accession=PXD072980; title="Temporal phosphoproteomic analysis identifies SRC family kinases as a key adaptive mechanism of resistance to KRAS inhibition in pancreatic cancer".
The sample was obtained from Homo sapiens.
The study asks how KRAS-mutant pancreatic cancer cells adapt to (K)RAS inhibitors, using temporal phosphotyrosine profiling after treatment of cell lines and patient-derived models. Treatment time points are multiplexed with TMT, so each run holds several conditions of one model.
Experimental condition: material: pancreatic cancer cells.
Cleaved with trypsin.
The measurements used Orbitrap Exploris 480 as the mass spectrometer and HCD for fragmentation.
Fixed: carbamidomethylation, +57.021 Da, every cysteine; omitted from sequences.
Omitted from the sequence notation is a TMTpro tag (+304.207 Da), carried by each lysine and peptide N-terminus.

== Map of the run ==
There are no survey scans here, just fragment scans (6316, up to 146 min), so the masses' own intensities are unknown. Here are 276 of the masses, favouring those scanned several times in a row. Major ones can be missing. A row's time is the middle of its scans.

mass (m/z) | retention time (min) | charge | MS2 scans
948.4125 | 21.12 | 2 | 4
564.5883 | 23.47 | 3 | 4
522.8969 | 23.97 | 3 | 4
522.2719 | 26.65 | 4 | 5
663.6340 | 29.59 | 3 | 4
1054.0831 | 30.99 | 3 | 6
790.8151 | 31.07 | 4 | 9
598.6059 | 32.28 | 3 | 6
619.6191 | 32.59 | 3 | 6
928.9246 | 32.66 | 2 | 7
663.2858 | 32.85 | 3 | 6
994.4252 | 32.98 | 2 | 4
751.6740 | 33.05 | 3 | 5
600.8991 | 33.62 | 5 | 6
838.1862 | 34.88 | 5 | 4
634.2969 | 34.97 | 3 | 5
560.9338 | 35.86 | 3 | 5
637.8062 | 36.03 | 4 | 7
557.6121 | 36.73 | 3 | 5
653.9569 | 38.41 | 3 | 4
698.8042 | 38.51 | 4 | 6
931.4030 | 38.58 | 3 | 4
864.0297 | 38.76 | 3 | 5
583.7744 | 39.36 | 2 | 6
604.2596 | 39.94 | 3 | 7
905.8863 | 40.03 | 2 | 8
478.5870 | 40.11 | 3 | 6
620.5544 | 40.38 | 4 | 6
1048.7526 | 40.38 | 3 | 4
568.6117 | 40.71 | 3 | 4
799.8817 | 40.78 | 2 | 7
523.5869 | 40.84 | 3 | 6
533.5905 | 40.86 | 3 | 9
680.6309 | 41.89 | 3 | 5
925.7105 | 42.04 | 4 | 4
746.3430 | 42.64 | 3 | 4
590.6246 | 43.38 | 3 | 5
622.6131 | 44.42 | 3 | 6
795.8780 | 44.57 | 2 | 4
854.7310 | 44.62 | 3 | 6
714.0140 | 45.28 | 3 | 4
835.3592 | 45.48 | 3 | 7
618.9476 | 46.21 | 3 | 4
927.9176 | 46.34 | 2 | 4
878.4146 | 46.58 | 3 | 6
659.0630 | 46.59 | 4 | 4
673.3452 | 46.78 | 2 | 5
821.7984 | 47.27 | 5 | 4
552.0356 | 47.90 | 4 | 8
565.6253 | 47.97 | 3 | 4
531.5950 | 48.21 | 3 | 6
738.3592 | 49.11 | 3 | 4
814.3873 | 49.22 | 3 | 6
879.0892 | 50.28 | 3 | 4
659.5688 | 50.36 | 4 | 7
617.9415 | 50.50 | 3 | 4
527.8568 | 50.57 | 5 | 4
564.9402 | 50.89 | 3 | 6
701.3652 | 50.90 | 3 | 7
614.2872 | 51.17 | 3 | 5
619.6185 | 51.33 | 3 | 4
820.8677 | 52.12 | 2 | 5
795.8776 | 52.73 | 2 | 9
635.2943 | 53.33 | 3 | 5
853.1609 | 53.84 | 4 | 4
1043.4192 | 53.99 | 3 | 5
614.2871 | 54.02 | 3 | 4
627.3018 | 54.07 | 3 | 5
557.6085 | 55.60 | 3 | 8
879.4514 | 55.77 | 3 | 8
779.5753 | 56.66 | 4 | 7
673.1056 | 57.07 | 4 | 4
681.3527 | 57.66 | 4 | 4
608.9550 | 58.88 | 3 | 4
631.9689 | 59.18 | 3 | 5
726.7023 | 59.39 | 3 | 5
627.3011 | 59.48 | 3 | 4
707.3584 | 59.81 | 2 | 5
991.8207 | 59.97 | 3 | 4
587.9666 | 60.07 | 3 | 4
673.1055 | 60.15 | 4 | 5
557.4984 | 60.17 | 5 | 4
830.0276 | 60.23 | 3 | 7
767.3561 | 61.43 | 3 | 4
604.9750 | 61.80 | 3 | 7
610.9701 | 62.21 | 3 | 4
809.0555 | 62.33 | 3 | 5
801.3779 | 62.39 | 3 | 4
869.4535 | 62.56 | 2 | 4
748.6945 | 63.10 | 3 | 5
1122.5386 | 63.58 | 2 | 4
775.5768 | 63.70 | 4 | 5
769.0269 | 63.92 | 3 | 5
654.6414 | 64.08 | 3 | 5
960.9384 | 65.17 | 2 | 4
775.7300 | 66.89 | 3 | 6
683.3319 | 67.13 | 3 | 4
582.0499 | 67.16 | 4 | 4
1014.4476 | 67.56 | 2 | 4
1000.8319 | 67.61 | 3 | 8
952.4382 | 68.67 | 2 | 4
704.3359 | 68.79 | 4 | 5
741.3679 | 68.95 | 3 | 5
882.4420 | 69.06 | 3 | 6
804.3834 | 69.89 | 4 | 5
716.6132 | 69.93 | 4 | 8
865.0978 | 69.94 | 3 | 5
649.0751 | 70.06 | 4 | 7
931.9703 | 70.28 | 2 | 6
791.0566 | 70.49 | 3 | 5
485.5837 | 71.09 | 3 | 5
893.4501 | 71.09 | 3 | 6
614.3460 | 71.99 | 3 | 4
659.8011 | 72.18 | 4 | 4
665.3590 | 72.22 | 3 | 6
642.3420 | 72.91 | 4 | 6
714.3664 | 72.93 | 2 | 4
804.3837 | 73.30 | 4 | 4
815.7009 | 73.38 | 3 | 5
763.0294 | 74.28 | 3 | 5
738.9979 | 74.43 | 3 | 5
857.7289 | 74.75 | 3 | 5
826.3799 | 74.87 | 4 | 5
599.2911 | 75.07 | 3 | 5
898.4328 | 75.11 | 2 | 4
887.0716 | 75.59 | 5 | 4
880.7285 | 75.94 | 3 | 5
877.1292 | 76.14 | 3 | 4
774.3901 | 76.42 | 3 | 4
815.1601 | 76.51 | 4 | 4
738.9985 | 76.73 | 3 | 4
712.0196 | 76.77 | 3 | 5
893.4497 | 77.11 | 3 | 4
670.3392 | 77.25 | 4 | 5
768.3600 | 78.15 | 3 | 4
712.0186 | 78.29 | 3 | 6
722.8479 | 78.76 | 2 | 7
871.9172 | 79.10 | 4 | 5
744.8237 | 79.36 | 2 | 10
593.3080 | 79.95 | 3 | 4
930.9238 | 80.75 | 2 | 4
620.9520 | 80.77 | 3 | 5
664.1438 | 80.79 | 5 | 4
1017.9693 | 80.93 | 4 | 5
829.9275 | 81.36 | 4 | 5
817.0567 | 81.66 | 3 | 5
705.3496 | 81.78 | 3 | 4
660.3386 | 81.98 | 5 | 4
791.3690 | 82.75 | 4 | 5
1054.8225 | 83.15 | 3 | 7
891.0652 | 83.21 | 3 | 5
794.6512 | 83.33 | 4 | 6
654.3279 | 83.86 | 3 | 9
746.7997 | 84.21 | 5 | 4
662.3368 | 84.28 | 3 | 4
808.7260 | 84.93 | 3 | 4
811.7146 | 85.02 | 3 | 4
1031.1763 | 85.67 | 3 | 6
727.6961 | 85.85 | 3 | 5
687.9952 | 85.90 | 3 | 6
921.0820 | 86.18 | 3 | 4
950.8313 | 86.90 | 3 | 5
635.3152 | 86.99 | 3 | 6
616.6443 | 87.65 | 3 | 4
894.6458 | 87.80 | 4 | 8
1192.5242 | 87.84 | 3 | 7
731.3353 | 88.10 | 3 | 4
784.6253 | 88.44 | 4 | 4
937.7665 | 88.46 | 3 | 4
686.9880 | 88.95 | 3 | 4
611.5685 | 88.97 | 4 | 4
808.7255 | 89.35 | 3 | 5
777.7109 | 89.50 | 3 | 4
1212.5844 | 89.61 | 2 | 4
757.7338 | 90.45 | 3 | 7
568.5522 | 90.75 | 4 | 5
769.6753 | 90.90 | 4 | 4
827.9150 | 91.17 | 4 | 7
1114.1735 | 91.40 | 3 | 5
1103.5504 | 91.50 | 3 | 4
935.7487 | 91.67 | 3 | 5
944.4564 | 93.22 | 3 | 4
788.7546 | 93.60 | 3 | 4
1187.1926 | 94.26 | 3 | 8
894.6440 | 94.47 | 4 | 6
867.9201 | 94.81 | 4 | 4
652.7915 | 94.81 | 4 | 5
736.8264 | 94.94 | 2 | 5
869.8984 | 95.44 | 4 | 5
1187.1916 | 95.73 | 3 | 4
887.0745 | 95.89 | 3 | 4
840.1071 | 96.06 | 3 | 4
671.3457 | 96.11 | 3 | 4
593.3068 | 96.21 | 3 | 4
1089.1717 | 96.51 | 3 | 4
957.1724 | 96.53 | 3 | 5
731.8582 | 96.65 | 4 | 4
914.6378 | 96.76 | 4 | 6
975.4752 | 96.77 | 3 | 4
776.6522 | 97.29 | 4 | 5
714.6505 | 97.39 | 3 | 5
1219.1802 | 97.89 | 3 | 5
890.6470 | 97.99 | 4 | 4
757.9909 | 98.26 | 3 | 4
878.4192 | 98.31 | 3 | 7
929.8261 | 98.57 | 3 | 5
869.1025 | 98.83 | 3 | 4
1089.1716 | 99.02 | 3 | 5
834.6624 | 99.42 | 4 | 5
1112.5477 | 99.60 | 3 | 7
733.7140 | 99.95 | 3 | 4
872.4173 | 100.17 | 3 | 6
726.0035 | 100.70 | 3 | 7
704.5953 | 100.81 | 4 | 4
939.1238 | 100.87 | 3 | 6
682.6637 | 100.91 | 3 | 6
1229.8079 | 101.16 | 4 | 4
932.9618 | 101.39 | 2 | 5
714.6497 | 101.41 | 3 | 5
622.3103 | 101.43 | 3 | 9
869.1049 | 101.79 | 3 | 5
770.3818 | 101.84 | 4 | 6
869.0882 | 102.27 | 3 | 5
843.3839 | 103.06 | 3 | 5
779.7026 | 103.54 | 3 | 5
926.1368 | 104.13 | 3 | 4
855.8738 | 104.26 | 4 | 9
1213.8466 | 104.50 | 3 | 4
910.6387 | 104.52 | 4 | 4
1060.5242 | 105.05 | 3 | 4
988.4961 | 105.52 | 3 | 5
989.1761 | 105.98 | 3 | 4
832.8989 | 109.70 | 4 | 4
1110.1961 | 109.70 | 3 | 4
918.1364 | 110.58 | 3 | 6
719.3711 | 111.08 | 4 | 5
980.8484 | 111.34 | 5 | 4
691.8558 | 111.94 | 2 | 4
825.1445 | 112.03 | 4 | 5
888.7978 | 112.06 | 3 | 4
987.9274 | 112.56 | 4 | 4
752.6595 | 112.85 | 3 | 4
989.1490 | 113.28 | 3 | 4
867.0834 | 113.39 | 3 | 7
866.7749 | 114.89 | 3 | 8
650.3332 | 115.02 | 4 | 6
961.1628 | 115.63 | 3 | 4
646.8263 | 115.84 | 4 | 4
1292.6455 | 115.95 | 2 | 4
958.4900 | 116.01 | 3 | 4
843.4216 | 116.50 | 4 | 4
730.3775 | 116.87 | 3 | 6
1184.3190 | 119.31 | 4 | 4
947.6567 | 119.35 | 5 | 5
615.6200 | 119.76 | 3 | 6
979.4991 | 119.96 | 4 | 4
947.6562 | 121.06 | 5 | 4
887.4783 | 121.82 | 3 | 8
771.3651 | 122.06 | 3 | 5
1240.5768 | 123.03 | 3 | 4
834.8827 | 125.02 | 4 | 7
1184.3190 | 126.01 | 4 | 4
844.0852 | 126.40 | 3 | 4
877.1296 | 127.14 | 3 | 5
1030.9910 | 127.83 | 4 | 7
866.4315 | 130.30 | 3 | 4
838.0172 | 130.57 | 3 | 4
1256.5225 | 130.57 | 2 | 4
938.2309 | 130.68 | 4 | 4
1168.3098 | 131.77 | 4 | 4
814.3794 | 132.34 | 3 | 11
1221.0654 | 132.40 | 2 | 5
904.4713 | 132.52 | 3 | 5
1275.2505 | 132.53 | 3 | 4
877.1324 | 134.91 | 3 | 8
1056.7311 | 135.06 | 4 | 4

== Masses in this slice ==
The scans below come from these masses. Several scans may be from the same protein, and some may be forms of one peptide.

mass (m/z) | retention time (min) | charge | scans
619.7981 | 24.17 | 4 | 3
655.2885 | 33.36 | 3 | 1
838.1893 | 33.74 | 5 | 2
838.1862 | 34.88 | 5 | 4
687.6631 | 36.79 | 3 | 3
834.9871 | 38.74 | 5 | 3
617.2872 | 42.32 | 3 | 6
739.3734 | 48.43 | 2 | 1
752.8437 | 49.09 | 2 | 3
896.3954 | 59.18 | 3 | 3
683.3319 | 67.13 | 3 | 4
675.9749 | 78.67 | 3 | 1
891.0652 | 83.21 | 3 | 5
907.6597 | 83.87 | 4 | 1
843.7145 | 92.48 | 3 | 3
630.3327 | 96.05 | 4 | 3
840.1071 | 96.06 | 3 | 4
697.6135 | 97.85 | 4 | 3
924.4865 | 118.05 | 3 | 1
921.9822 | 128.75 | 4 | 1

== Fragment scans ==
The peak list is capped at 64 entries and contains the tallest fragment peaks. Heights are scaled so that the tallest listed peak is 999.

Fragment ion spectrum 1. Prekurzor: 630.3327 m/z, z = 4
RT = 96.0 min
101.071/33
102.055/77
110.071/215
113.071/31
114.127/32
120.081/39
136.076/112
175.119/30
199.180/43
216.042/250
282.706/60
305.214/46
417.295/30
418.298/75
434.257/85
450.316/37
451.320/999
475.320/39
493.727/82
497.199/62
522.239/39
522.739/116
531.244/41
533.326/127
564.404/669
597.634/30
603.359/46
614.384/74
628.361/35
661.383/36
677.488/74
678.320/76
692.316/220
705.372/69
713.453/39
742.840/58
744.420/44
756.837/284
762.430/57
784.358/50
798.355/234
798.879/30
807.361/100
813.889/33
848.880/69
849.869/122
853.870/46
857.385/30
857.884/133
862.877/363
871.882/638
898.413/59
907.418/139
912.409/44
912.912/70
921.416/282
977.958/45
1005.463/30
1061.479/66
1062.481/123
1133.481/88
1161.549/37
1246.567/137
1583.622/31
Best hit: EVGDY(ph)GQLHETEVLLK, 0.99
From: Tyrosine-protein kinase JAK2 (JAK2, O60674)
Ion assignments: 101.07 immonium Q, 102.06 immonium E, 110.07 immonium H, 136.08 immonium Y, 216.04 immonium Y(ph), 282.71 y2++, 305.21 whole tag, 434.26 b1, 451.32 y1, 497.20 int. HETE, 533.33 b2, 564.40 y2, 628.36 y8-NH3++, 677.49 y3, 692.32 b9++, 705.37 b4, 756.84 b10++, 798.36 b11-H2O++, 807.36 b11++, 862.88 b12-H2O++, 871.88 b12++, 912.41 b13-H2O++, 912.91 b13-NH3++, 921.42 b13++, 977.96 b14++, 1133.48 b7, 1246.57 b8

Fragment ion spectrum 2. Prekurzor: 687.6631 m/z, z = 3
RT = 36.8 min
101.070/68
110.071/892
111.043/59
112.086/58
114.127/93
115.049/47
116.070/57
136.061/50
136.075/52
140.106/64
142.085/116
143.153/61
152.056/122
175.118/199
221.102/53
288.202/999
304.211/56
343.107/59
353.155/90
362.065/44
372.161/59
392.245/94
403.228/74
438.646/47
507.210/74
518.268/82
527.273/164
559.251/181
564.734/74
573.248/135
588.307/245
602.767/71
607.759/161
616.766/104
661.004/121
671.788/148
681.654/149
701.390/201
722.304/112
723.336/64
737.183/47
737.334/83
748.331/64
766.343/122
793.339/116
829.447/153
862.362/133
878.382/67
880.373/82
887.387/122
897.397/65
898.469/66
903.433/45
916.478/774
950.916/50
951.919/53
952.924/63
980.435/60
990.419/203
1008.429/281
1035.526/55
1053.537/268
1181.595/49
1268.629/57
Best hit: SSY(ph)ASQHSQLGQDLR, 0.99
From: Plakophilin-4 (PKP4, Q99569)
Ion assignments: 101.07 immonium Q, 110.07 immonium H, 112.09 immonium R-NH3, 136.08 immonium Y, 175.12 y1, 288.20 y2, 353.16 int. SQH, 392.25 b1, 403.23 y3, 518.27 y9-H2O++, 527.27 y9++, 564.73 b7-NH3++, 573.25 b7++, 588.31 y5, 607.76 b8-H2O++, 616.77 b8++, 671.79 b9-H2O++, 681.65 precursor-H2O+++, 701.39 y6, 722.30 b3, 737.33 b10++, 793.34 b4, 829.45 y7, 862.36 b5-H2O, 878.38 b13-H2O++, 880.37 b5, 887.39 b13++, 898.47 y8-H2O, 916.48 y8, 980.44 a6, 990.42 b6-H2O, 1008.43 b6, 1035.53 y9-H2O, 1053.54 y9, 1181.60 y10, 1268.63 y11

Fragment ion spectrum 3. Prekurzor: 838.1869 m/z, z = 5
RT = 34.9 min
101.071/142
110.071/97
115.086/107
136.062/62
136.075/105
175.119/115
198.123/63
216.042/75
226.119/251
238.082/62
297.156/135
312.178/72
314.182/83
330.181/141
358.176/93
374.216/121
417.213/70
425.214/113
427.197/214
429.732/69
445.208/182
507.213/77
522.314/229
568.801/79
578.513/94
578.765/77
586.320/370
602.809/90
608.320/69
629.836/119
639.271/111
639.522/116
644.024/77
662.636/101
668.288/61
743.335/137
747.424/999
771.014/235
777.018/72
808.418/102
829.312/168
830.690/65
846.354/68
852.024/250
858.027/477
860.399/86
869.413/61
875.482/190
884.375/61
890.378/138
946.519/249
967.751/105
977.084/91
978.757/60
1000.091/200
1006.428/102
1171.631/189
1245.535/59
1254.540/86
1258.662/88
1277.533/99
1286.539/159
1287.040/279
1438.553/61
Best hit: SSEPVREDSSGM(ox)HHENQTY(ph)PPYSPQAQPQPIHR, 0.95
From: Tight junction protein 1 (TJP1, Q07157)
Ion assignments: 101.07 immonium Q, 110.07 immonium H, 136.08 immonium Y, 175.12 y1, 198.12 int. PQ-CO, 216.04 immonium Y(ph), 226.12 int. PQ, 297.16 int. PQA, 312.18 y2, 358.18 int. PPY, 374.22 y6++, 425.21 int. PQAQ, 429.73 y7-NH3++, 445.21 int. PPYS, 522.31 y4, 586.32 y10++, 602.81 b8++, 608.32 b3, 629.84 y11++, 662.64 b15+++, 743.34 b17+++, 747.42 y6, 777.02 b18+++, 808.42 y14++, 858.03 b19+++, 860.40 b13++, 875.48 y7, 890.38 b20+++, 946.52 y8, 977.08 b22+++, 1171.63 y10, 1258.66 y11, 1277.53 b19-H2O++, 1286.54 b19++, 1287.04 b19++ isotope

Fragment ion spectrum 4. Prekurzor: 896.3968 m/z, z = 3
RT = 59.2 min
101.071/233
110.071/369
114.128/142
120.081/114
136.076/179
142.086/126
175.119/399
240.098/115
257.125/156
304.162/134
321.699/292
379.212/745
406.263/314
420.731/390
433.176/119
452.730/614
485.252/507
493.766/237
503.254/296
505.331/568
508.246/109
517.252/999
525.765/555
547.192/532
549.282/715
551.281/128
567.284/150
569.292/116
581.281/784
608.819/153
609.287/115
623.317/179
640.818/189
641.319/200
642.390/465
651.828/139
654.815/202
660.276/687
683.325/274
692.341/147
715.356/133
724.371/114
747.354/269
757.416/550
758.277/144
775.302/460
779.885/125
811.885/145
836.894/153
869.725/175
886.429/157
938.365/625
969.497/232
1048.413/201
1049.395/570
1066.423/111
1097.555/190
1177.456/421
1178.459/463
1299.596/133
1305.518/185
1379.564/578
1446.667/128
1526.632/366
Best hit: TVHDM(ox)EQFGQQQYDIY(ph)ER, 0.99
From: Plakophilin-4 (PKP4, Q99569)
Ion assignments: 101.07 immonium Q, 110.07 immonium H, 120.08 immonium F, 136.08 immonium Y, 175.12 y1, 257.13 int. QQ, 304.16 y2, 321.70 b3++, 379.21 b4++, 406.26 b1, 452.73 b5++, 505.33 b2, 508.25 b6-H2O++, 517.25 b6++, 547.19 y3, 581.28 b7++, 642.39 b3, 654.82 b8++, 660.28 y4, 683.33 b9++, 747.35 b10++, 757.42 b4, 758.28 y5-NH3, 775.30 y5, 938.37 y6, 969.50 b6-CH4SO, 1048.41 y7-H2O, 1049.40 y7-NH3, 1066.42 y7, 1097.56 b7-CH4SO, 1177.46 y8-NH3, 1178.46 y8-NH3 isotope, 1305.52 y9-NH3, 1379.56 y10, 1526.63 y11

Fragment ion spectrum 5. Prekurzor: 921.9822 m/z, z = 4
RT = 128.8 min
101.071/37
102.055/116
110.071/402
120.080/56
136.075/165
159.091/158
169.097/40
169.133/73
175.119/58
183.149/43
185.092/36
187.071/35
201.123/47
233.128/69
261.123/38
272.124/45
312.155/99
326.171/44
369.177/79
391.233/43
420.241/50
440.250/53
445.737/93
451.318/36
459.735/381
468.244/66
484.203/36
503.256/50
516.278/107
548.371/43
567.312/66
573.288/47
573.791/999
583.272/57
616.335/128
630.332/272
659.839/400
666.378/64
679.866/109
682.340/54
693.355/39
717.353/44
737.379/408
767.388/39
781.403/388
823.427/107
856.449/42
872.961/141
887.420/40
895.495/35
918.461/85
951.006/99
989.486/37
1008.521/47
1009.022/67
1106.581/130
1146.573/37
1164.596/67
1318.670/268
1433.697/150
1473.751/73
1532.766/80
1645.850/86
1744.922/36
Best hit: DFVDHIDLVDPVDGVVLVDPEY(ph)LKER, 0.99
From: Beta-arrestin-1 (ARRB1, P49407)
Ion assignments: 102.06 immonium E, 110.07 immonium H, 120.08 immonium F, 136.08 immonium Y, 175.12 y1, 272.12 int. VDG, 312.16 int. VDP, 369.18 int. PVDG, 420.24 b1, 459.74 b5++, 468.24 int. PVDGV, 516.28 b6++, 567.31 b2, 573.79 b7++, 630.33 b8++, 659.84 y7++, 666.38 b3, 679.87 b9++, 717.35 y8++, 737.38 b10++, 781.40 b4, 823.43 y10++, 872.96 y11++, 918.46 b5, 951.01 y13++, 1008.52 y14++, 1009.02 y14++ isotope, 1106.58 y16++, 1146.57 b7, 1318.67 y7, 1433.70 y8, 1473.75 b10, 1532.77 y9, 1645.85 y10, 1744.92 y11

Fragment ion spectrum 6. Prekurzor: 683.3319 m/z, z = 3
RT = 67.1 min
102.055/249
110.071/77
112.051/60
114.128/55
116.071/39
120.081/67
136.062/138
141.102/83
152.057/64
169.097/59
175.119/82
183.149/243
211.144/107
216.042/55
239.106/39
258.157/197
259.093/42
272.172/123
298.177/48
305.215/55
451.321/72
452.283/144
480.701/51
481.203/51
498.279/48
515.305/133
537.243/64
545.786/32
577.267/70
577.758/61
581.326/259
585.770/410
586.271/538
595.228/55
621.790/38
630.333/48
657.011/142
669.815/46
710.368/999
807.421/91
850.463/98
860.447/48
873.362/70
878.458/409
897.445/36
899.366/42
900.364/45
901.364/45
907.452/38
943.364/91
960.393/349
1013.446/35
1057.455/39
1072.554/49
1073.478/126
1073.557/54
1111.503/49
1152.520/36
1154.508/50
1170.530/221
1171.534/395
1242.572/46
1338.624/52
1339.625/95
Best hit: FEEPAPLSY(ph)DSRPR, 0.99
From: Tight junction protein 1 (TJP1, Q07157)
Ion assignments: 102.06 immonium E, 120.08 immonium F, 141.10 int. PA-CO, 169.10 int. PA, 175.12 y1, 183.15 int. PL-CO, 211.14 int. PL, 216.04 immonium Y(ph), 258.16 y4++, 259.09 int. EE, 272.17 y2, 298.18 int. PLS, 305.22 whole tag, 452.28 b1, 480.70 y7++, 481.20 y7++ isotope, 498.28 y4-NH3, 515.31 y4, 537.24 y8++, 581.33 b2, 585.77 y9++, 586.27 y9++ isotope, 630.33 y5, 669.82 y11++, 710.37 b3, 807.42 b4, 850.46 a5, 860.45 b5-H2O, 873.36 y6, 878.46 b5, 943.36 y7-NH3, 960.39 y7, 1073.48 y8, 1152.52 y9-H2O, 1170.53 y9, 1338.62 y11

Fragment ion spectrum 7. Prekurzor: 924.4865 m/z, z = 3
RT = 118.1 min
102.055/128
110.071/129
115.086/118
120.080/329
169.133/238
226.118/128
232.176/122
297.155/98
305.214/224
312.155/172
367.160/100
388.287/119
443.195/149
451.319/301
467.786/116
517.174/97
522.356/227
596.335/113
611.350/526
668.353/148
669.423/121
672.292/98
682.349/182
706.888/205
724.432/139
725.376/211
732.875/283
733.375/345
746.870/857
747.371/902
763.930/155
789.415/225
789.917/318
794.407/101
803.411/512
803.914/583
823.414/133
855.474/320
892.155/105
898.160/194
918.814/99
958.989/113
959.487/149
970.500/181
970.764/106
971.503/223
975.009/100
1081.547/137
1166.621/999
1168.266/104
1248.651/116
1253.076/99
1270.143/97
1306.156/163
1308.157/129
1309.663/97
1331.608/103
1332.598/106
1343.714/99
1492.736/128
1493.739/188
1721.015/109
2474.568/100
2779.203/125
Best hit: YKY(ph)GYEIPVDMLCK, 0.70 / YKYGY(ph)EIPVDMLCK, 0.20
The doubt is over which residue is modified.
From: Proteasome subunit alpha type-6 (PSMA6, P60900)
Ion assignments, taking the likeliest candidate: 102.06 immonium E, 305.21 whole tag, 312.16 int. PVD, 443.20 int. PVDM, 451.32 y1, 611.35 y2, 682.35 b5++, 724.43 y3, 746.87 b6++, 747.37 b6++ isotope, 794.41 b7-H2O++, 803.41 b7++, 803.91 b7++ isotope, 855.47 y4, 918.81 precursor-NH3+++, 958.99 b10++, 959.49 b10++ isotope, 970.50 y5, 1166.62 y7, 1492.74 b6, 1493.74 b6 isotope

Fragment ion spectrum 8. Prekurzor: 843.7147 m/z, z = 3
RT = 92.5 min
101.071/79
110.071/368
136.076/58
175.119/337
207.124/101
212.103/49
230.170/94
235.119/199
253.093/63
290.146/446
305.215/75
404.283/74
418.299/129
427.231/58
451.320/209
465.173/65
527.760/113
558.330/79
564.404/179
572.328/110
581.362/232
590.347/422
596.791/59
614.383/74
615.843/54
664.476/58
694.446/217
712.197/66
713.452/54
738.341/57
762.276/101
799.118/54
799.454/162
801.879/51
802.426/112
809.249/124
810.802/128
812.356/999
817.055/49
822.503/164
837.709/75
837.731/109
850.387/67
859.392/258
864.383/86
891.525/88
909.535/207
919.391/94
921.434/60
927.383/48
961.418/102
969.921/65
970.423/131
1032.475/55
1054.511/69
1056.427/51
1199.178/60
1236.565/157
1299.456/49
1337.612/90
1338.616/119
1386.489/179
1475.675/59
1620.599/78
Best hit: LYLQSPHSY(ph)EDPYFDDR, 0.99
From: Plakophilin-4 (PKP4, Q99569)
Ion assignments: 101.07 immonium Q, 110.07 immonium H, 136.08 immonium Y, 175.12 y1, 207.12 int. PH-CO, 235.12 int. PH, 290.15 y2, 305.22 whole tag, 418.30 b1, 572.33 b7++, 581.36 b2, 615.84 b8++, 694.45 b3, 762.28 y11++, 801.88 b10++, 809.25 int. PHSY(ph)ED, 810.80 y12++, 812.36 y6, 822.50 b4, 837.71 precursor-H2O+++, 850.39 b11-H2O++, 859.39 b11++, 891.53 b5-H2O, 909.54 b5, 927.38 y7, 1056.43 y8, 1299.46 y9, 1386.49 y10, 1620.60 y12

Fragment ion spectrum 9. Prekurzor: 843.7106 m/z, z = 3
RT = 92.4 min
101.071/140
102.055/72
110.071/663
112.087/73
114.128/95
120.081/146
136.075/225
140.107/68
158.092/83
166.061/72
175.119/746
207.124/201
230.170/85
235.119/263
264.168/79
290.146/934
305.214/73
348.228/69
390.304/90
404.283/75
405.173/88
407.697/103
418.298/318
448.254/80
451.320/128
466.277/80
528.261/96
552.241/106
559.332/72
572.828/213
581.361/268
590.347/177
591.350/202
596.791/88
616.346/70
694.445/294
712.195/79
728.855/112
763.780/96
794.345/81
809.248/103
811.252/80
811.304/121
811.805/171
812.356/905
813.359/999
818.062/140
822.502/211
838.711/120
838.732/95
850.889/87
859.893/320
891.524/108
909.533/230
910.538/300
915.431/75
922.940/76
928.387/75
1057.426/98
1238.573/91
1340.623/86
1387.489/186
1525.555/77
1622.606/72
Same precursor as scan 8 and at about the same time. The peaks in common include that scan's b1, b2, b3, b4, b5, y1, y2 and y6.
Best hit: LYLQSPHSY(ph)EDPYFDDR, 0.95
From: Plakophilin-4 (PKP4, Q99569)
Ion assignments: 101.07 immonium Q, 102.06 immonium E, 110.07 immonium H, 112.09 immonium R-NH3, 120.08 immonium F, 136.08 immonium Y, 158.09 y1-NH3, 175.12 y1, 207.12 int. PH-CO, 235.12 int. PH, 290.15 y2, 305.21 whole tag, 390.30 a1, 405.17 y3, 418.30 b1, 552.24 y4, 581.36 b2, 694.45 b3, 794.35 y6-H2O, 809.25 int. PHSY(ph)ED, 812.36 y6, 822.50 b4, 891.52 b5-H2O, 909.53 b5

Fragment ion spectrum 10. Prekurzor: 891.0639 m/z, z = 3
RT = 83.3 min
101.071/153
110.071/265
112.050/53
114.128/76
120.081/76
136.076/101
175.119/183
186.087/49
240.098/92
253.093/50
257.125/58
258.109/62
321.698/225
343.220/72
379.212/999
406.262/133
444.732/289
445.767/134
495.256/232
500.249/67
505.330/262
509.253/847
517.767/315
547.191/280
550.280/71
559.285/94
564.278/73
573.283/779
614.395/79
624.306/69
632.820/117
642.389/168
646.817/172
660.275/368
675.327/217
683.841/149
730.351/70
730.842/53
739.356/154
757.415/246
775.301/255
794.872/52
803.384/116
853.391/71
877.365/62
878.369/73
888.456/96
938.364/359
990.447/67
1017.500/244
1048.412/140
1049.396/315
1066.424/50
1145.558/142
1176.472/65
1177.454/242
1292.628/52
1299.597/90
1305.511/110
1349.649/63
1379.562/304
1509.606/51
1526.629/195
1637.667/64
Relative to scan 4, the neutral mass is about 16.00 Da lighter. The peaks in common include scan 4's y1, y3, y4, y5, y6, y7, y10 and y11. Shifted by that mass, divided by the ion's charge: scan 4's b5++ to 444.73, b6++ to 509.25, b7++ to 573.28, b8++ to 646.82, b9++ to 675.33.
Best hit: TVHDMEQFGQQQYDIY(ph)ER, 0.99
From: Plakophilin-4 (PKP4, Q99569)
Ion assignments: 101.07 immonium Q, 110.07 immonium H, 120.08 immonium F, 136.08 immonium Y, 175.12 y1, 186.09 int. GQ, 240.10 int. EQ-H2O, 253.09 int. HD, 257.13 int. QQ, 258.11 int. EQ, 321.70 b3++, 379.21 b4++, 406.26 b1, 444.73 b5++, 500.25 b6-H2O++, 505.33 b2, 509.25 b6++, 547.19 y3, 564.28 b7-H2O++, 573.28 b7++, 614.40 a3, 642.39 b3, 646.82 b8++, 660.28 y4, 675.33 b9++, 730.35 b10-H2O++, 730.84 b10-NH3++, 739.36 b10++, 757.42 b4, 775.30 y5, 794.87 b11-NH3++, 803.38 b11++, 888.46 b5, 938.36 y6, 1017.50 b6, 1048.41 y7-H2O, 1049.40 y7-NH3, 1066.42 y7, 1145.56 b7, 1176.47 y8-H2O, 1177.45 y8-NH3, 1292.63 b8, 1305.51 y9-NH3, 1349.65 b9, 1379.56 y10, 1509.61 y11-NH3, 1526.63 y11, 1637.67 y12-NH3

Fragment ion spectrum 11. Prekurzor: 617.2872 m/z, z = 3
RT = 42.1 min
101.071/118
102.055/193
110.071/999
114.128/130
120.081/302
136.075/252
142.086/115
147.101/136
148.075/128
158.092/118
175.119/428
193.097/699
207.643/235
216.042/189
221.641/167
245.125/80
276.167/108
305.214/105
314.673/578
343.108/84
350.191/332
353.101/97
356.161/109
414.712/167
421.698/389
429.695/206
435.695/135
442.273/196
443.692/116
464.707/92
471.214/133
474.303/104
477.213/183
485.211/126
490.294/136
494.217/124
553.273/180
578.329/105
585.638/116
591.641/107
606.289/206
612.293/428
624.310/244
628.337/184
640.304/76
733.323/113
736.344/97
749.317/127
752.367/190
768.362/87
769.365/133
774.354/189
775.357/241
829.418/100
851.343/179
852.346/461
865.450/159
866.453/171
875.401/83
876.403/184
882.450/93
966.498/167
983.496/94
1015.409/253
Best hit: HADAEM(ox)TGY(ph)VVTR, 0.99
From: Mitogen-activated protein kinase 13 (MAPK13, O15264)
Ion assignments: 102.06 immonium E, 110.07 immonium H, 136.08 immonium Y, 158.09 y1-NH3, 175.12 y1, 216.04 immonium Y(ph), 221.64 b1++, 276.17 y2, 305.21 whole tag, 314.67 b3++, 350.19 b4++, 414.71 b5++, 429.70 y7-NH3++, 442.27 b1, 474.30 y4, 628.34 b3, 774.35 y6, 875.40 y7

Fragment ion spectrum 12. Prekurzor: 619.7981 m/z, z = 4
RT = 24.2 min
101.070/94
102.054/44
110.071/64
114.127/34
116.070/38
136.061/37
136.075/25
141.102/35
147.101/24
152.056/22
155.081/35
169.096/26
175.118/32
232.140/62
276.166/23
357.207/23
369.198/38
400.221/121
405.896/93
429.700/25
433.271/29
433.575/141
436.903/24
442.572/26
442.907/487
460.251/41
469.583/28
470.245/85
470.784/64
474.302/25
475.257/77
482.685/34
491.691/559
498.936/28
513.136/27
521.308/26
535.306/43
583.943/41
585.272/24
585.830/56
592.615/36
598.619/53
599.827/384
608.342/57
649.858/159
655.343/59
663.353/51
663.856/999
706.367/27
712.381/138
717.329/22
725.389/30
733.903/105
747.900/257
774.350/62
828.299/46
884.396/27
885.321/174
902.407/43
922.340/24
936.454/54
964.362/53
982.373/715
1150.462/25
Best hit: ASALRHEEQPAPGY(ph)DTHGR, 0.99
From: Tight junction protein 1 (TJP1, Q07157)
Ion assignments: 101.07 immonium Q, 102.05 immonium E, 110.07 immonium H, 136.08 immonium Y, 141.10 int. PA-CO, 155.08 int. PG, 169.10 int. PA, 175.12 y1, 232.14 y2, 357.21 b7+++, 369.20 y3, 400.22 b8+++, 442.91 b9+++, 470.25 y4, 470.78 b6++, 475.26 b10+++, 482.69 y8-H2O++, 491.69 y8++, 498.94 b11+++, 513.14 int. PGY(ph)D, 535.31 b7++, 585.27 y5, 599.83 b8++, 655.34 b9-NH3++, 663.86 b9++, 712.38 b10++, 747.90 b11++, 828.30 y6, 885.32 y7, 964.36 y8-H2O, 982.37 y8, 1150.46 y10

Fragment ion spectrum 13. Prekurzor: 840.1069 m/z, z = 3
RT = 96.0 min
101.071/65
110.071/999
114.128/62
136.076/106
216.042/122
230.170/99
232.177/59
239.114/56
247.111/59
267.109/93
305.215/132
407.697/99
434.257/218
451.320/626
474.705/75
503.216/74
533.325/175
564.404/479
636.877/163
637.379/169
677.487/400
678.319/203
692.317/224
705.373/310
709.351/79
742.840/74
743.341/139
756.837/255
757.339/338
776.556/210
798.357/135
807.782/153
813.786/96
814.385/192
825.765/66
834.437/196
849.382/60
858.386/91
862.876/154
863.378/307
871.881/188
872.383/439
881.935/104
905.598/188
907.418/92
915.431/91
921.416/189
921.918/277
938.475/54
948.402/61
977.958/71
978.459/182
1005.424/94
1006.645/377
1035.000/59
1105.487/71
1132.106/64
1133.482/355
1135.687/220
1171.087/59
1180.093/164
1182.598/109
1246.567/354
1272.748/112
The same neutral mass as scan 1, at another charge and at about the same time. Recurring here: that scan's b9++, b10++, b12++, b13++, b14++, y1, y2 and y3.
Best hit: EVGDY(ph)GQLHETEVLLK, 0.99
From: Tyrosine-protein kinase JAK2 (JAK2, O60674)
Ion assignments: 101.07 immonium Q, 110.07 immonium H, 136.08 immonium Y, 216.04 immonium Y(ph), 239.11 int. HE-CO, 267.11 int. HE, 305.22 whole tag, 434.26 b1, 451.32 y1, 533.33 b2, 564.40 y2, 636.88 y8++, 637.38 y8++ isotope, 677.49 y3, 692.32 b9++, 705.37 b4, 756.84 b10++, 757.34 b10++ isotope, 776.56 y4, 798.36 b11-H2O++, 834.44 precursor-NH3+++, 862.88 b12-H2O++, 863.38 b12-H2O++ isotope, 871.88 b12++, 905.60 y5, 921.42 b13++, 921.92 b13++ isotope, 948.40 b5, 977.96 b14++, 1005.42 b6, 1006.65 y6, 1105.49 a7, 1133.48 b7, 1135.69 y7, 1246.57 b8, 1272.75 y8

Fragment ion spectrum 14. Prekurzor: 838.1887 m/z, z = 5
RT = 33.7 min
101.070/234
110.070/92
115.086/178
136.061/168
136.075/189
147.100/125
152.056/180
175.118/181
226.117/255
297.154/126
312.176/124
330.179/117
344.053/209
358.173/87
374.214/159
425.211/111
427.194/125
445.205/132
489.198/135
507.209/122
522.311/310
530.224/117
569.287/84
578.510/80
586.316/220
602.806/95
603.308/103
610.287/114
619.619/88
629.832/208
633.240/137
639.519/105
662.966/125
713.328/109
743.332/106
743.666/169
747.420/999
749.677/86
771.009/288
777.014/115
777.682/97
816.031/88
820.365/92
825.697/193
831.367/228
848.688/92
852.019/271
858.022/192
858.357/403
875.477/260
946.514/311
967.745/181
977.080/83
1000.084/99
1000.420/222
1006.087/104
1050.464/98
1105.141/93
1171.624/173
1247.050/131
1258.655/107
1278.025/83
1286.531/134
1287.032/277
Same precursor as scan 3. Shared peaks include scan 3's y6, y6++, y7, y8, y10, y10++, y11 and y11++.
Best hit: SSEPVREDSSGM(ox)HHENQTY(ph)PPYSPQAQPQPIHR, 0.80 / SSEPVREDSSGM(ox)HHENQTYPPY(ph)SPQAQPQPIHR, 0.05
The doubt is over which residue is modified.
From: Tight junction protein 1 (TJP1, Q07157)
Ion assignments, taking the likeliest candidate: 101.07 immonium Q, 110.07 immonium H, 136.08 immonium Y, 175.12 y1, 226.12 int. PQ, 297.15 int. PQA, 312.18 y2, 358.17 int. PPY, 374.21 y6++, 425.21 int. PQAQ, 445.21 int. PPYS, 522.31 y4, 586.32 y10++, 602.81 b8++, 603.31 b8++ isotope, 619.62 b14+++, 629.83 y11++, 743.33 b17+++, 743.67 b17+++ isotope, 747.42 y6, 777.01 b18+++, 777.68 y19+++, 858.02 b19+++, 858.36 b19+++ isotope, 875.48 y7, 946.51 y8, 977.08 b22+++, 1006.09 b23+++, 1050.46 b16++, 1171.62 y10, 1258.66 y11, 1278.03 b19-NH3++, 1286.53 b19++, 1287.03 b19++ isotope

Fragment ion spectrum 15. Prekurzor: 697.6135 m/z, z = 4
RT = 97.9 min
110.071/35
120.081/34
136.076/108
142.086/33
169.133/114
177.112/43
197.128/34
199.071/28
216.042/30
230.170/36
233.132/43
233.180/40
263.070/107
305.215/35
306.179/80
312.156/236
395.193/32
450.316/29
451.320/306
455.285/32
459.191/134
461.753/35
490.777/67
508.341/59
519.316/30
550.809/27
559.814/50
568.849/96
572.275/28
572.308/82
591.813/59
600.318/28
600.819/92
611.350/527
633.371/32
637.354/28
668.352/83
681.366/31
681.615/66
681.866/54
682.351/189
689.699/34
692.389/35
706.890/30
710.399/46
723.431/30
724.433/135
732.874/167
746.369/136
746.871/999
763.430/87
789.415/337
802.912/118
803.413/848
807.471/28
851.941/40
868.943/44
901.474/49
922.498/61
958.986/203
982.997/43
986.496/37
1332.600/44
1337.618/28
Best hit: Y(ph)KYGYEIPVDM(ox)LCK, 0.90 / YKY(ph)GYEIPVDM(ox)LCK, 0.10
The doubt is over which residue is modified.
From: Proteasome subunit alpha type-6 (PSMA6, P60900)
Ion assignments, taking the likeliest candidate: 136.08 immonium Y, 169.13 int. PV-CO, 197.13 int. PV, 216.04 immonium Y(ph), 263.07 int. DM(ox), 305.22 whole tag, 306.18 y2++, 312.16 int. PVD, 451.32 y1, 459.19 int. PVDM(ox), 490.78 b2++, 559.81 y7-CH4SO++, 572.28 int. PVDM(ox)L, 572.31 b3++, 591.81 y7++, 600.82 b4++, 611.35 y2, 681.62 precursor-CH4SO++++, 681.87 precursor-CH4SO++++ isotope, 682.35 b5++, 724.43 y3, 746.87 b6++, 803.41 b7++, 807.47 y4-CH4SO, 851.94 b8++, 901.47 b9++, 922.50 y5-CH4SO, 958.99 b10++, 986.50 y5

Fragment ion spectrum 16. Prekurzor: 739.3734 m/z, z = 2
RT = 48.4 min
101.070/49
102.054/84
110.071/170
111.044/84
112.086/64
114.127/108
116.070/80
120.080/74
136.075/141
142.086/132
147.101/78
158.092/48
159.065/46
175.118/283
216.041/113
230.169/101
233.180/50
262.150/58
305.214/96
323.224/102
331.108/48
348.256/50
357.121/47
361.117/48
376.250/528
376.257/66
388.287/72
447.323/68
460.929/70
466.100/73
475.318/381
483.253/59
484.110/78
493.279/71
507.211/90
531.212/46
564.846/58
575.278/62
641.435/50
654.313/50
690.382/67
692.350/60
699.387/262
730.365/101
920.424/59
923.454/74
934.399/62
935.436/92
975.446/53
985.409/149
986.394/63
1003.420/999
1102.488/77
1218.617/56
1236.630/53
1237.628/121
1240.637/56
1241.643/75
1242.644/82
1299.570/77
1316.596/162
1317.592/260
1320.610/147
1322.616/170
Best hit: AVVT(ph)AATMSSR, 0.55 / AVVTAAT(ph)MSSR, 0.20 / AVVTAATMS(ph)SR, 0.10
The doubt is over which residue is modified.
From: Metabotropic glutamate receptor 7 (GRM7, Q14831)
Ion assignments, taking the likeliest candidate: 112.09 immonium R-NH3, 158.09 y1-NH3, 175.12 y1, 262.15 y2, 305.21 whole tag, 348.26 a1, 376.25 b1, 447.32 a2, 475.32 b2, 690.38 precursor-H3PO4++, 730.37 precursor-H2O++, 985.41 y9-H2O, 986.39 y9-NH3, 1003.42 y9, 1102.49 y10

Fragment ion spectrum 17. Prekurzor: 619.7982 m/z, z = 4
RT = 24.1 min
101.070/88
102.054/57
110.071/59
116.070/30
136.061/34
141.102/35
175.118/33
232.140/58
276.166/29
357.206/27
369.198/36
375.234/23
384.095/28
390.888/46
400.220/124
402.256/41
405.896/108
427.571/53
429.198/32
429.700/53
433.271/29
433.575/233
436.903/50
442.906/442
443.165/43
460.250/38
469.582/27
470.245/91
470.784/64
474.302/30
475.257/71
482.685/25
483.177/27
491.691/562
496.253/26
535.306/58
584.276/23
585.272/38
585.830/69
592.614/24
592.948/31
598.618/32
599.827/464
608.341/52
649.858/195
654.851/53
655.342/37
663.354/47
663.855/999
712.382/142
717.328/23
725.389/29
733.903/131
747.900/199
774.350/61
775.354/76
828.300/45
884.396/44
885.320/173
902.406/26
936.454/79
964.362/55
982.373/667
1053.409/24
The same precursor as scan 12 and at about the same time. Shared peaks include scan 12's y2, y3, y4, y5, y6, y7, y8 and y8++.
Best hit: ASALRHEEQPAPGY(ph)DTHGR, 0.99
From: Tight junction protein 1 (TJP1, Q07157)
Ion assignments: 101.07 immonium Q, 102.05 immonium E, 110.07 immonium H, 175.12 y1, 232.14 y2, 357.21 b7+++, 369.20 y3, 400.22 b8+++, 402.26 b5++, 442.91 b9+++, 443.17 y7++, 470.25 y4, 470.78 b6++, 475.26 b10+++, 482.69 y8-H2O++, 483.18 y8-NH3++, 491.69 y8++, 535.31 b7++, 585.27 y5, 599.83 b8++, 654.85 b9-H2O++, 655.34 b9-NH3++, 663.86 b9++, 712.38 b10++, 747.90 b11++, 828.30 y6, 885.32 y7, 964.36 y8-H2O, 982.37 y8, 1053.41 y9

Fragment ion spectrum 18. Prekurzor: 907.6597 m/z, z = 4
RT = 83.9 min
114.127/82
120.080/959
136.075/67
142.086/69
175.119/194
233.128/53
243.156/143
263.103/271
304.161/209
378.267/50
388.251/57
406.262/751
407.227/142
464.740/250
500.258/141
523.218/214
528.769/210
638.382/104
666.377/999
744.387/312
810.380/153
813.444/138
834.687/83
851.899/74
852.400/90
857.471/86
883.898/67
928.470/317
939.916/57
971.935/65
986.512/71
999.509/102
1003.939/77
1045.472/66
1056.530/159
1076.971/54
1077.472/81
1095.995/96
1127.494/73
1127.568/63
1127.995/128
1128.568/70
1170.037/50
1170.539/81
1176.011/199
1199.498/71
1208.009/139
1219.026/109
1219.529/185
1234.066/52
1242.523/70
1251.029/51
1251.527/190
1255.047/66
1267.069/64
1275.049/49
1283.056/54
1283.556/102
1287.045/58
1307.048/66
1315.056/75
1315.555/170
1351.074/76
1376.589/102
Best hit: TPYFDAGASCTEQEM(ox)PRY(ph)HELPTLEER, 0.99
From: Nectin-2 (NECTIN2, Q92692)
Ion assignments: 120.08 immonium F, 136.08 immonium Y, 175.12 y1, 263.10 int. FD, 304.16 y2, 378.27 a1, 406.26 b1, 523.22 int. PYFD, 638.38 a3, 666.38 b3, 744.39 y6, 810.38 y12++, 813.44 b4, 851.90 y13-CH4SO++, 852.40 y13-CH4SO++ isotope, 857.47 y7, 883.90 y13++, 928.47 b5, 986.51 y8, 999.51 b6, 1003.94 y15-NH3++, 1056.53 b7, 1076.97 y16++, 1077.47 y16++ isotope, 1127.49 y17++, 1127.57 b8, 1128.00 y17++ isotope, 1128.57 b8 isotope, 1219.03 y19-CH4SO++, 1219.53 y19-CH4SO++ isotope, 1242.52 y19-NH3++, 1251.03 y19++, 1283.06 y21-CH4SO++, 1283.56 y21-CH4SO++ isotope, 1315.06 y21++, 1315.56 y21++ isotope

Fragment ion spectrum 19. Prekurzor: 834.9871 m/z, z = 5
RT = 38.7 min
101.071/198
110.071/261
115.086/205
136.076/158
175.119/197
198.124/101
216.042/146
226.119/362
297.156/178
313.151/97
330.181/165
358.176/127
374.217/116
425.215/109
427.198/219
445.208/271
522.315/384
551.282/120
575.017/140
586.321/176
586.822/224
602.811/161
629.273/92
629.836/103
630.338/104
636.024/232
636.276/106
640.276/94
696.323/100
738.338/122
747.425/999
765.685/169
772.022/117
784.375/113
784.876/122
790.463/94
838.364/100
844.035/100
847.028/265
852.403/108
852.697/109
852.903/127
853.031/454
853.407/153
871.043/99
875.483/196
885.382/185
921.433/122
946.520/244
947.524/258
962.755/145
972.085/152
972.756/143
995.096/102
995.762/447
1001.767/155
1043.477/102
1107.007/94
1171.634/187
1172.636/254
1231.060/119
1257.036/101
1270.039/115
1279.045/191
Compared with scan 3, the neutral mass is about 16.00 Da lighter. Shared peaks include scan 3's y4, y6, y6++, y7, y8, y10, y10++ and y11++. Shifted by that mass, divided by the ion's charge: scan 3's b13++ to 852.40, b19+++ to 852.70.
Best hit: SSEPVREDSSGMHHENQTY(ph)PPYSPQAQPQPIHR, 0.50 / SSEPVREDSSGMHHENQTYPPY(ph)SPQAQPQPIHR, 0.35
The doubt is over which residue is modified.
From: Tight junction protein 1 (TJP1, Q07157)
Ion assignments, taking the likeliest candidate: 101.07 immonium Q, 110.07 immonium H, 136.08 immonium Y, 175.12 y1, 216.04 immonium Y(ph), 297.16 int. PQA, 313.15 int. SPQ, 358.18 int. PPY, 374.22 y6++, 425.22 int. PQAQ, 445.21 int. PPYS, 522.32 y4, 586.32 y10++, 586.82 y10++ isotope, 602.81 b8++, 629.84 y11++, 630.34 y11++ isotope, 747.43 y6, 852.40 b13++, 852.70 b19+++, 852.90 b13++ isotope, 853.41 b13++ 2nd isotope, 875.48 y7, 946.52 y8, 947.52 y8 isotope, 1043.48 precursor++++, 1171.63 y10, 1172.64 y10 isotope, 1270.04 b19-NH3++

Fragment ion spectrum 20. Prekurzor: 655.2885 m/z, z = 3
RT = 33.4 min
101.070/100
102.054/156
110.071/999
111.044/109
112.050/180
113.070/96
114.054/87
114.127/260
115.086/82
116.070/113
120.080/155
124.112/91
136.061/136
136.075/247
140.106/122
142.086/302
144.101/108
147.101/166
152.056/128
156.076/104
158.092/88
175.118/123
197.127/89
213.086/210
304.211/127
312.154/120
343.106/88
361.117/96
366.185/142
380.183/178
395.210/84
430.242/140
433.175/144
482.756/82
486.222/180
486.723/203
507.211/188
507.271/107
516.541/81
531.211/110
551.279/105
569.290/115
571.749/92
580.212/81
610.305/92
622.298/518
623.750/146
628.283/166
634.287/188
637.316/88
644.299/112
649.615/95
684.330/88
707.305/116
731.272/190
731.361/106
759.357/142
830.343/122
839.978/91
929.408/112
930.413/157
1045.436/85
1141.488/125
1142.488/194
Best hit: SDDHPDVVY(ph)ETM(ox)R, 0.90
From: DCC-interacting protein 13-alpha (APPL1, Q9UKG1)
Ion assignments: 102.05 immonium E, 110.07 immonium H, 136.08 immonium Y, 158.09 y1-NH3, 175.12 y1, 312.15 int. PDV, 380.18 b4++, 486.22 b6++, 486.72 b6++ isotope, 507.27 b2, 622.30 b3, 731.27 y5-CH4SO, 731.36 a4, 759.36 b4, 830.34 y6-CH4SO, 929.41 y7-CH4SO, 1141.49 y9-CH4SO

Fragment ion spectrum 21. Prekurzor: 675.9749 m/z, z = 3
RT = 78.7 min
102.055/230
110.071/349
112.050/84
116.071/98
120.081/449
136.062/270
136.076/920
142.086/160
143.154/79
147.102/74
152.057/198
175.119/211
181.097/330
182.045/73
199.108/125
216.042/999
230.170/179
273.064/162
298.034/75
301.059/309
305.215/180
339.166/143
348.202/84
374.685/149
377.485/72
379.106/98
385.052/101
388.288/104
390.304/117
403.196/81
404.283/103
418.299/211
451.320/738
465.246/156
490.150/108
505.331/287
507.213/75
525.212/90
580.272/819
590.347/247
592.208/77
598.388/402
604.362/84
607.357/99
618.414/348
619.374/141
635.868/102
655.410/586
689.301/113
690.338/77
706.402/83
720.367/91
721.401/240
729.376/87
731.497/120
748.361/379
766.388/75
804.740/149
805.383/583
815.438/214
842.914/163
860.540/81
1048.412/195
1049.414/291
Best hit: CDPAGY(ph)YCGFK, 0.95
From: Proteasome subunit alpha type-6 (PSMA6, P60900)
Ion assignments: 120.08 immonium F, 136.08 immonium Y, 216.04 immonium Y(ph), 305.22 whole tag, 451.32 y1, 465.25 b1, 580.27 b2, 598.39 y2, 655.41 y3, 720.37 a4, 748.36 b4, 805.38 b5, 815.44 y4, 1048.41 b6

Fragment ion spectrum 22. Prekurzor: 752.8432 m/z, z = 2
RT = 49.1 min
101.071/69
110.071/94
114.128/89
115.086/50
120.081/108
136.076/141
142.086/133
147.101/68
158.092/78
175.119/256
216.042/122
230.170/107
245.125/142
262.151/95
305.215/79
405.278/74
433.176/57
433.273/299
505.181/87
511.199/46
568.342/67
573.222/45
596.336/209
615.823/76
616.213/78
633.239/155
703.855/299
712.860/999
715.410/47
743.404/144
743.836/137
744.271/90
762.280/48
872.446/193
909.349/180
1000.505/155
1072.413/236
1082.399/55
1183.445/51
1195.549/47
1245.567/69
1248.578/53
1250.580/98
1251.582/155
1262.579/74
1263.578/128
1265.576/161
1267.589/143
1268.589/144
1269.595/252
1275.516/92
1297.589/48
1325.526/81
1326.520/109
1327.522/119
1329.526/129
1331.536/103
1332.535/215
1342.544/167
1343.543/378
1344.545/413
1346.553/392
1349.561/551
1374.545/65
Best hit: QYFEQY(ph)SR, 0.99
From: Tight junction protein 1 (TJP1, Q07157)
Ion assignments: 101.07 immonium Q, 120.08 immonium F, 136.08 immonium Y, 158.09 y1-NH3, 175.12 y1, 216.04 immonium Y(ph), 245.13 y2-NH3, 262.15 y2, 305.22 whole tag, 405.28 a1, 433.27 b1, 505.18 y3, 568.34 a2, 596.34 b2, 616.21 y4-NH3, 633.24 y4, 703.86 precursor-H3PO4++, 715.41 a3, 743.40 b3, 743.84 precursor-H2O++, 744.27 y5-H2O, 762.28 y5, 872.45 b4, 909.35 y6, 1000.51 b5, 1072.41 y7

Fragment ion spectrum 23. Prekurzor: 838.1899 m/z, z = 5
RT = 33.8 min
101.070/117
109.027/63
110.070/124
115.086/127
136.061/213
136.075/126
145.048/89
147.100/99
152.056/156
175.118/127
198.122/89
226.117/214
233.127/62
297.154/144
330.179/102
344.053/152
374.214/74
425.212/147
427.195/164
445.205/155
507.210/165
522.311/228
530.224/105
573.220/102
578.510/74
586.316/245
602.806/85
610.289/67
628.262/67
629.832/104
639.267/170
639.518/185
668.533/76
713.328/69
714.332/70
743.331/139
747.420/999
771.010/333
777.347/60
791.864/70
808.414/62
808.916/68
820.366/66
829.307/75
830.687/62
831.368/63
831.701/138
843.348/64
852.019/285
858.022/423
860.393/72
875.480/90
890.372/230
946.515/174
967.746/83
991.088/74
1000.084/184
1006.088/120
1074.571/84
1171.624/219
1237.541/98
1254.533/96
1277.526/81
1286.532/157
The same precursor as scan 3. Shared peaks include that scan's y6, y6++, y7, y8, y10, y10++, y11++ and y14++.
Best hit: SSEPVREDSSGM(ox)HHENQTY(ph)PPYSPQAQPQPIHR, 0.85
From: Tight junction protein 1 (TJP1, Q07157)
Ion assignments: 101.07 immonium Q, 110.07 immonium H, 136.08 immonium Y, 175.12 y1, 198.12 int. PQ-CO, 226.12 int. PQ, 297.15 int. PQA, 374.21 y6++, 425.21 int. PQAQ, 445.21 int. PPYS, 522.31 y4, 586.32 y10++, 602.81 b8++, 629.83 y11++, 743.33 b17+++, 747.42 y6, 791.86 b12++, 808.41 y14++, 808.92 y14++ isotope, 858.02 b19+++, 860.39 b13++, 875.48 y7, 890.37 b20+++, 946.52 y8, 1006.09 b23+++, 1074.57 y9, 1171.62 y10, 1277.53 b19-H2O++, 1286.53 b19++

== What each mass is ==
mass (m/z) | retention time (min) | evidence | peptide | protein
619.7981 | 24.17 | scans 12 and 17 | ASALRHEEQPAPGY(ph)DTHGR | TJP1
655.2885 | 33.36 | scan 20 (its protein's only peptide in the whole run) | SDDHPDVVY(ph)ETM(ox)R | APPL1 (rests on one peptide)
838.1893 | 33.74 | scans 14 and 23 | SSEPVREDSSGM(ox)HHENQTY(ph)PPYSPQAQPQPIHR | TJP1
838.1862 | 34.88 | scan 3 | SSEPVREDSSGM(ox)HHENQTY(ph)PPYSPQAQPQPIHR | TJP1
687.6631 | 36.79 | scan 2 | SSY(ph)ASQHSQLGQDLR | PKP4
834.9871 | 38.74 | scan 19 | SSEPVREDSSGMHHENQTY(ph)PPYSPQAQPQPIHR (site uncertain) | TJP1
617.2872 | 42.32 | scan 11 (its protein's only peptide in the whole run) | HADAEM(ox)TGY(ph)VVTR | MAPK13 (rests on one peptide)
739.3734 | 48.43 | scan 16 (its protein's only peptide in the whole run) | AVVT(ph)AATMSSR (site uncertain) | GRM7 (rests on one peptide)
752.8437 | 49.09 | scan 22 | QYFEQY(ph)SR | TJP1
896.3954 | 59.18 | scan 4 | TVHDM(ox)EQFGQQQYDIY(ph)ER | PKP4
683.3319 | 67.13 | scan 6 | FEEPAPLSY(ph)DSRPR | TJP1
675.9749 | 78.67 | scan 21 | CDPAGY(ph)YCGFK | PSMA6
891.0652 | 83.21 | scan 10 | TVHDMEQFGQQQYDIY(ph)ER | PKP4
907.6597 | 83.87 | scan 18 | TPYFDAGASCTEQEM(ox)PRY(ph)HELPTLEER | NECTIN2
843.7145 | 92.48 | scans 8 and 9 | LYLQSPHSY(ph)EDPYFDDR | PKP4
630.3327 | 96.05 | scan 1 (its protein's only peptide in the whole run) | EVGDY(ph)GQLHETEVLLK | JAK2 (rests on one peptide)
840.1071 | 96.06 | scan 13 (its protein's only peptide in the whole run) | EVGDY(ph)GQLHETEVLLK | JAK2 (rests on one peptide)
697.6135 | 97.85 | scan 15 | Y(ph)KYGYEIPVDM(ox)LCK (site uncertain) | PSMA6
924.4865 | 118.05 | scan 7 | YKY(ph)GYEIPVDMLCK (site uncertain) | PSMA6
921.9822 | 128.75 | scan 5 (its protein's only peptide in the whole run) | DFVDHIDLVDPVDGVVLVDPEY(ph)LKER | ARRB1 (rests on one peptide)

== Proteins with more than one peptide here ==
- Scans 2, 4, 8, 9 and 10: 3 peptides of Plakophilin-4 (PKP4, Q99569). These scans cover residues 357-374, 388-402 and 1131-1147 of its 1192 residues.
- Scans 3, 6, 12, 14, 17, 19, 22 and 23: 4 peptides of Tight junction protein 1 (TJP1, Q07157). These scans cover residues 877-909, 1132-1145, 1152-1170 and 1190-1197 of its 1748 residues.
- Scans 7, 15 and 21: 2 peptides of Proteasome subunit alpha type-6 (PSMA6, P60900). These scans cover residues 103-116 and 154-164 of its 246 residues.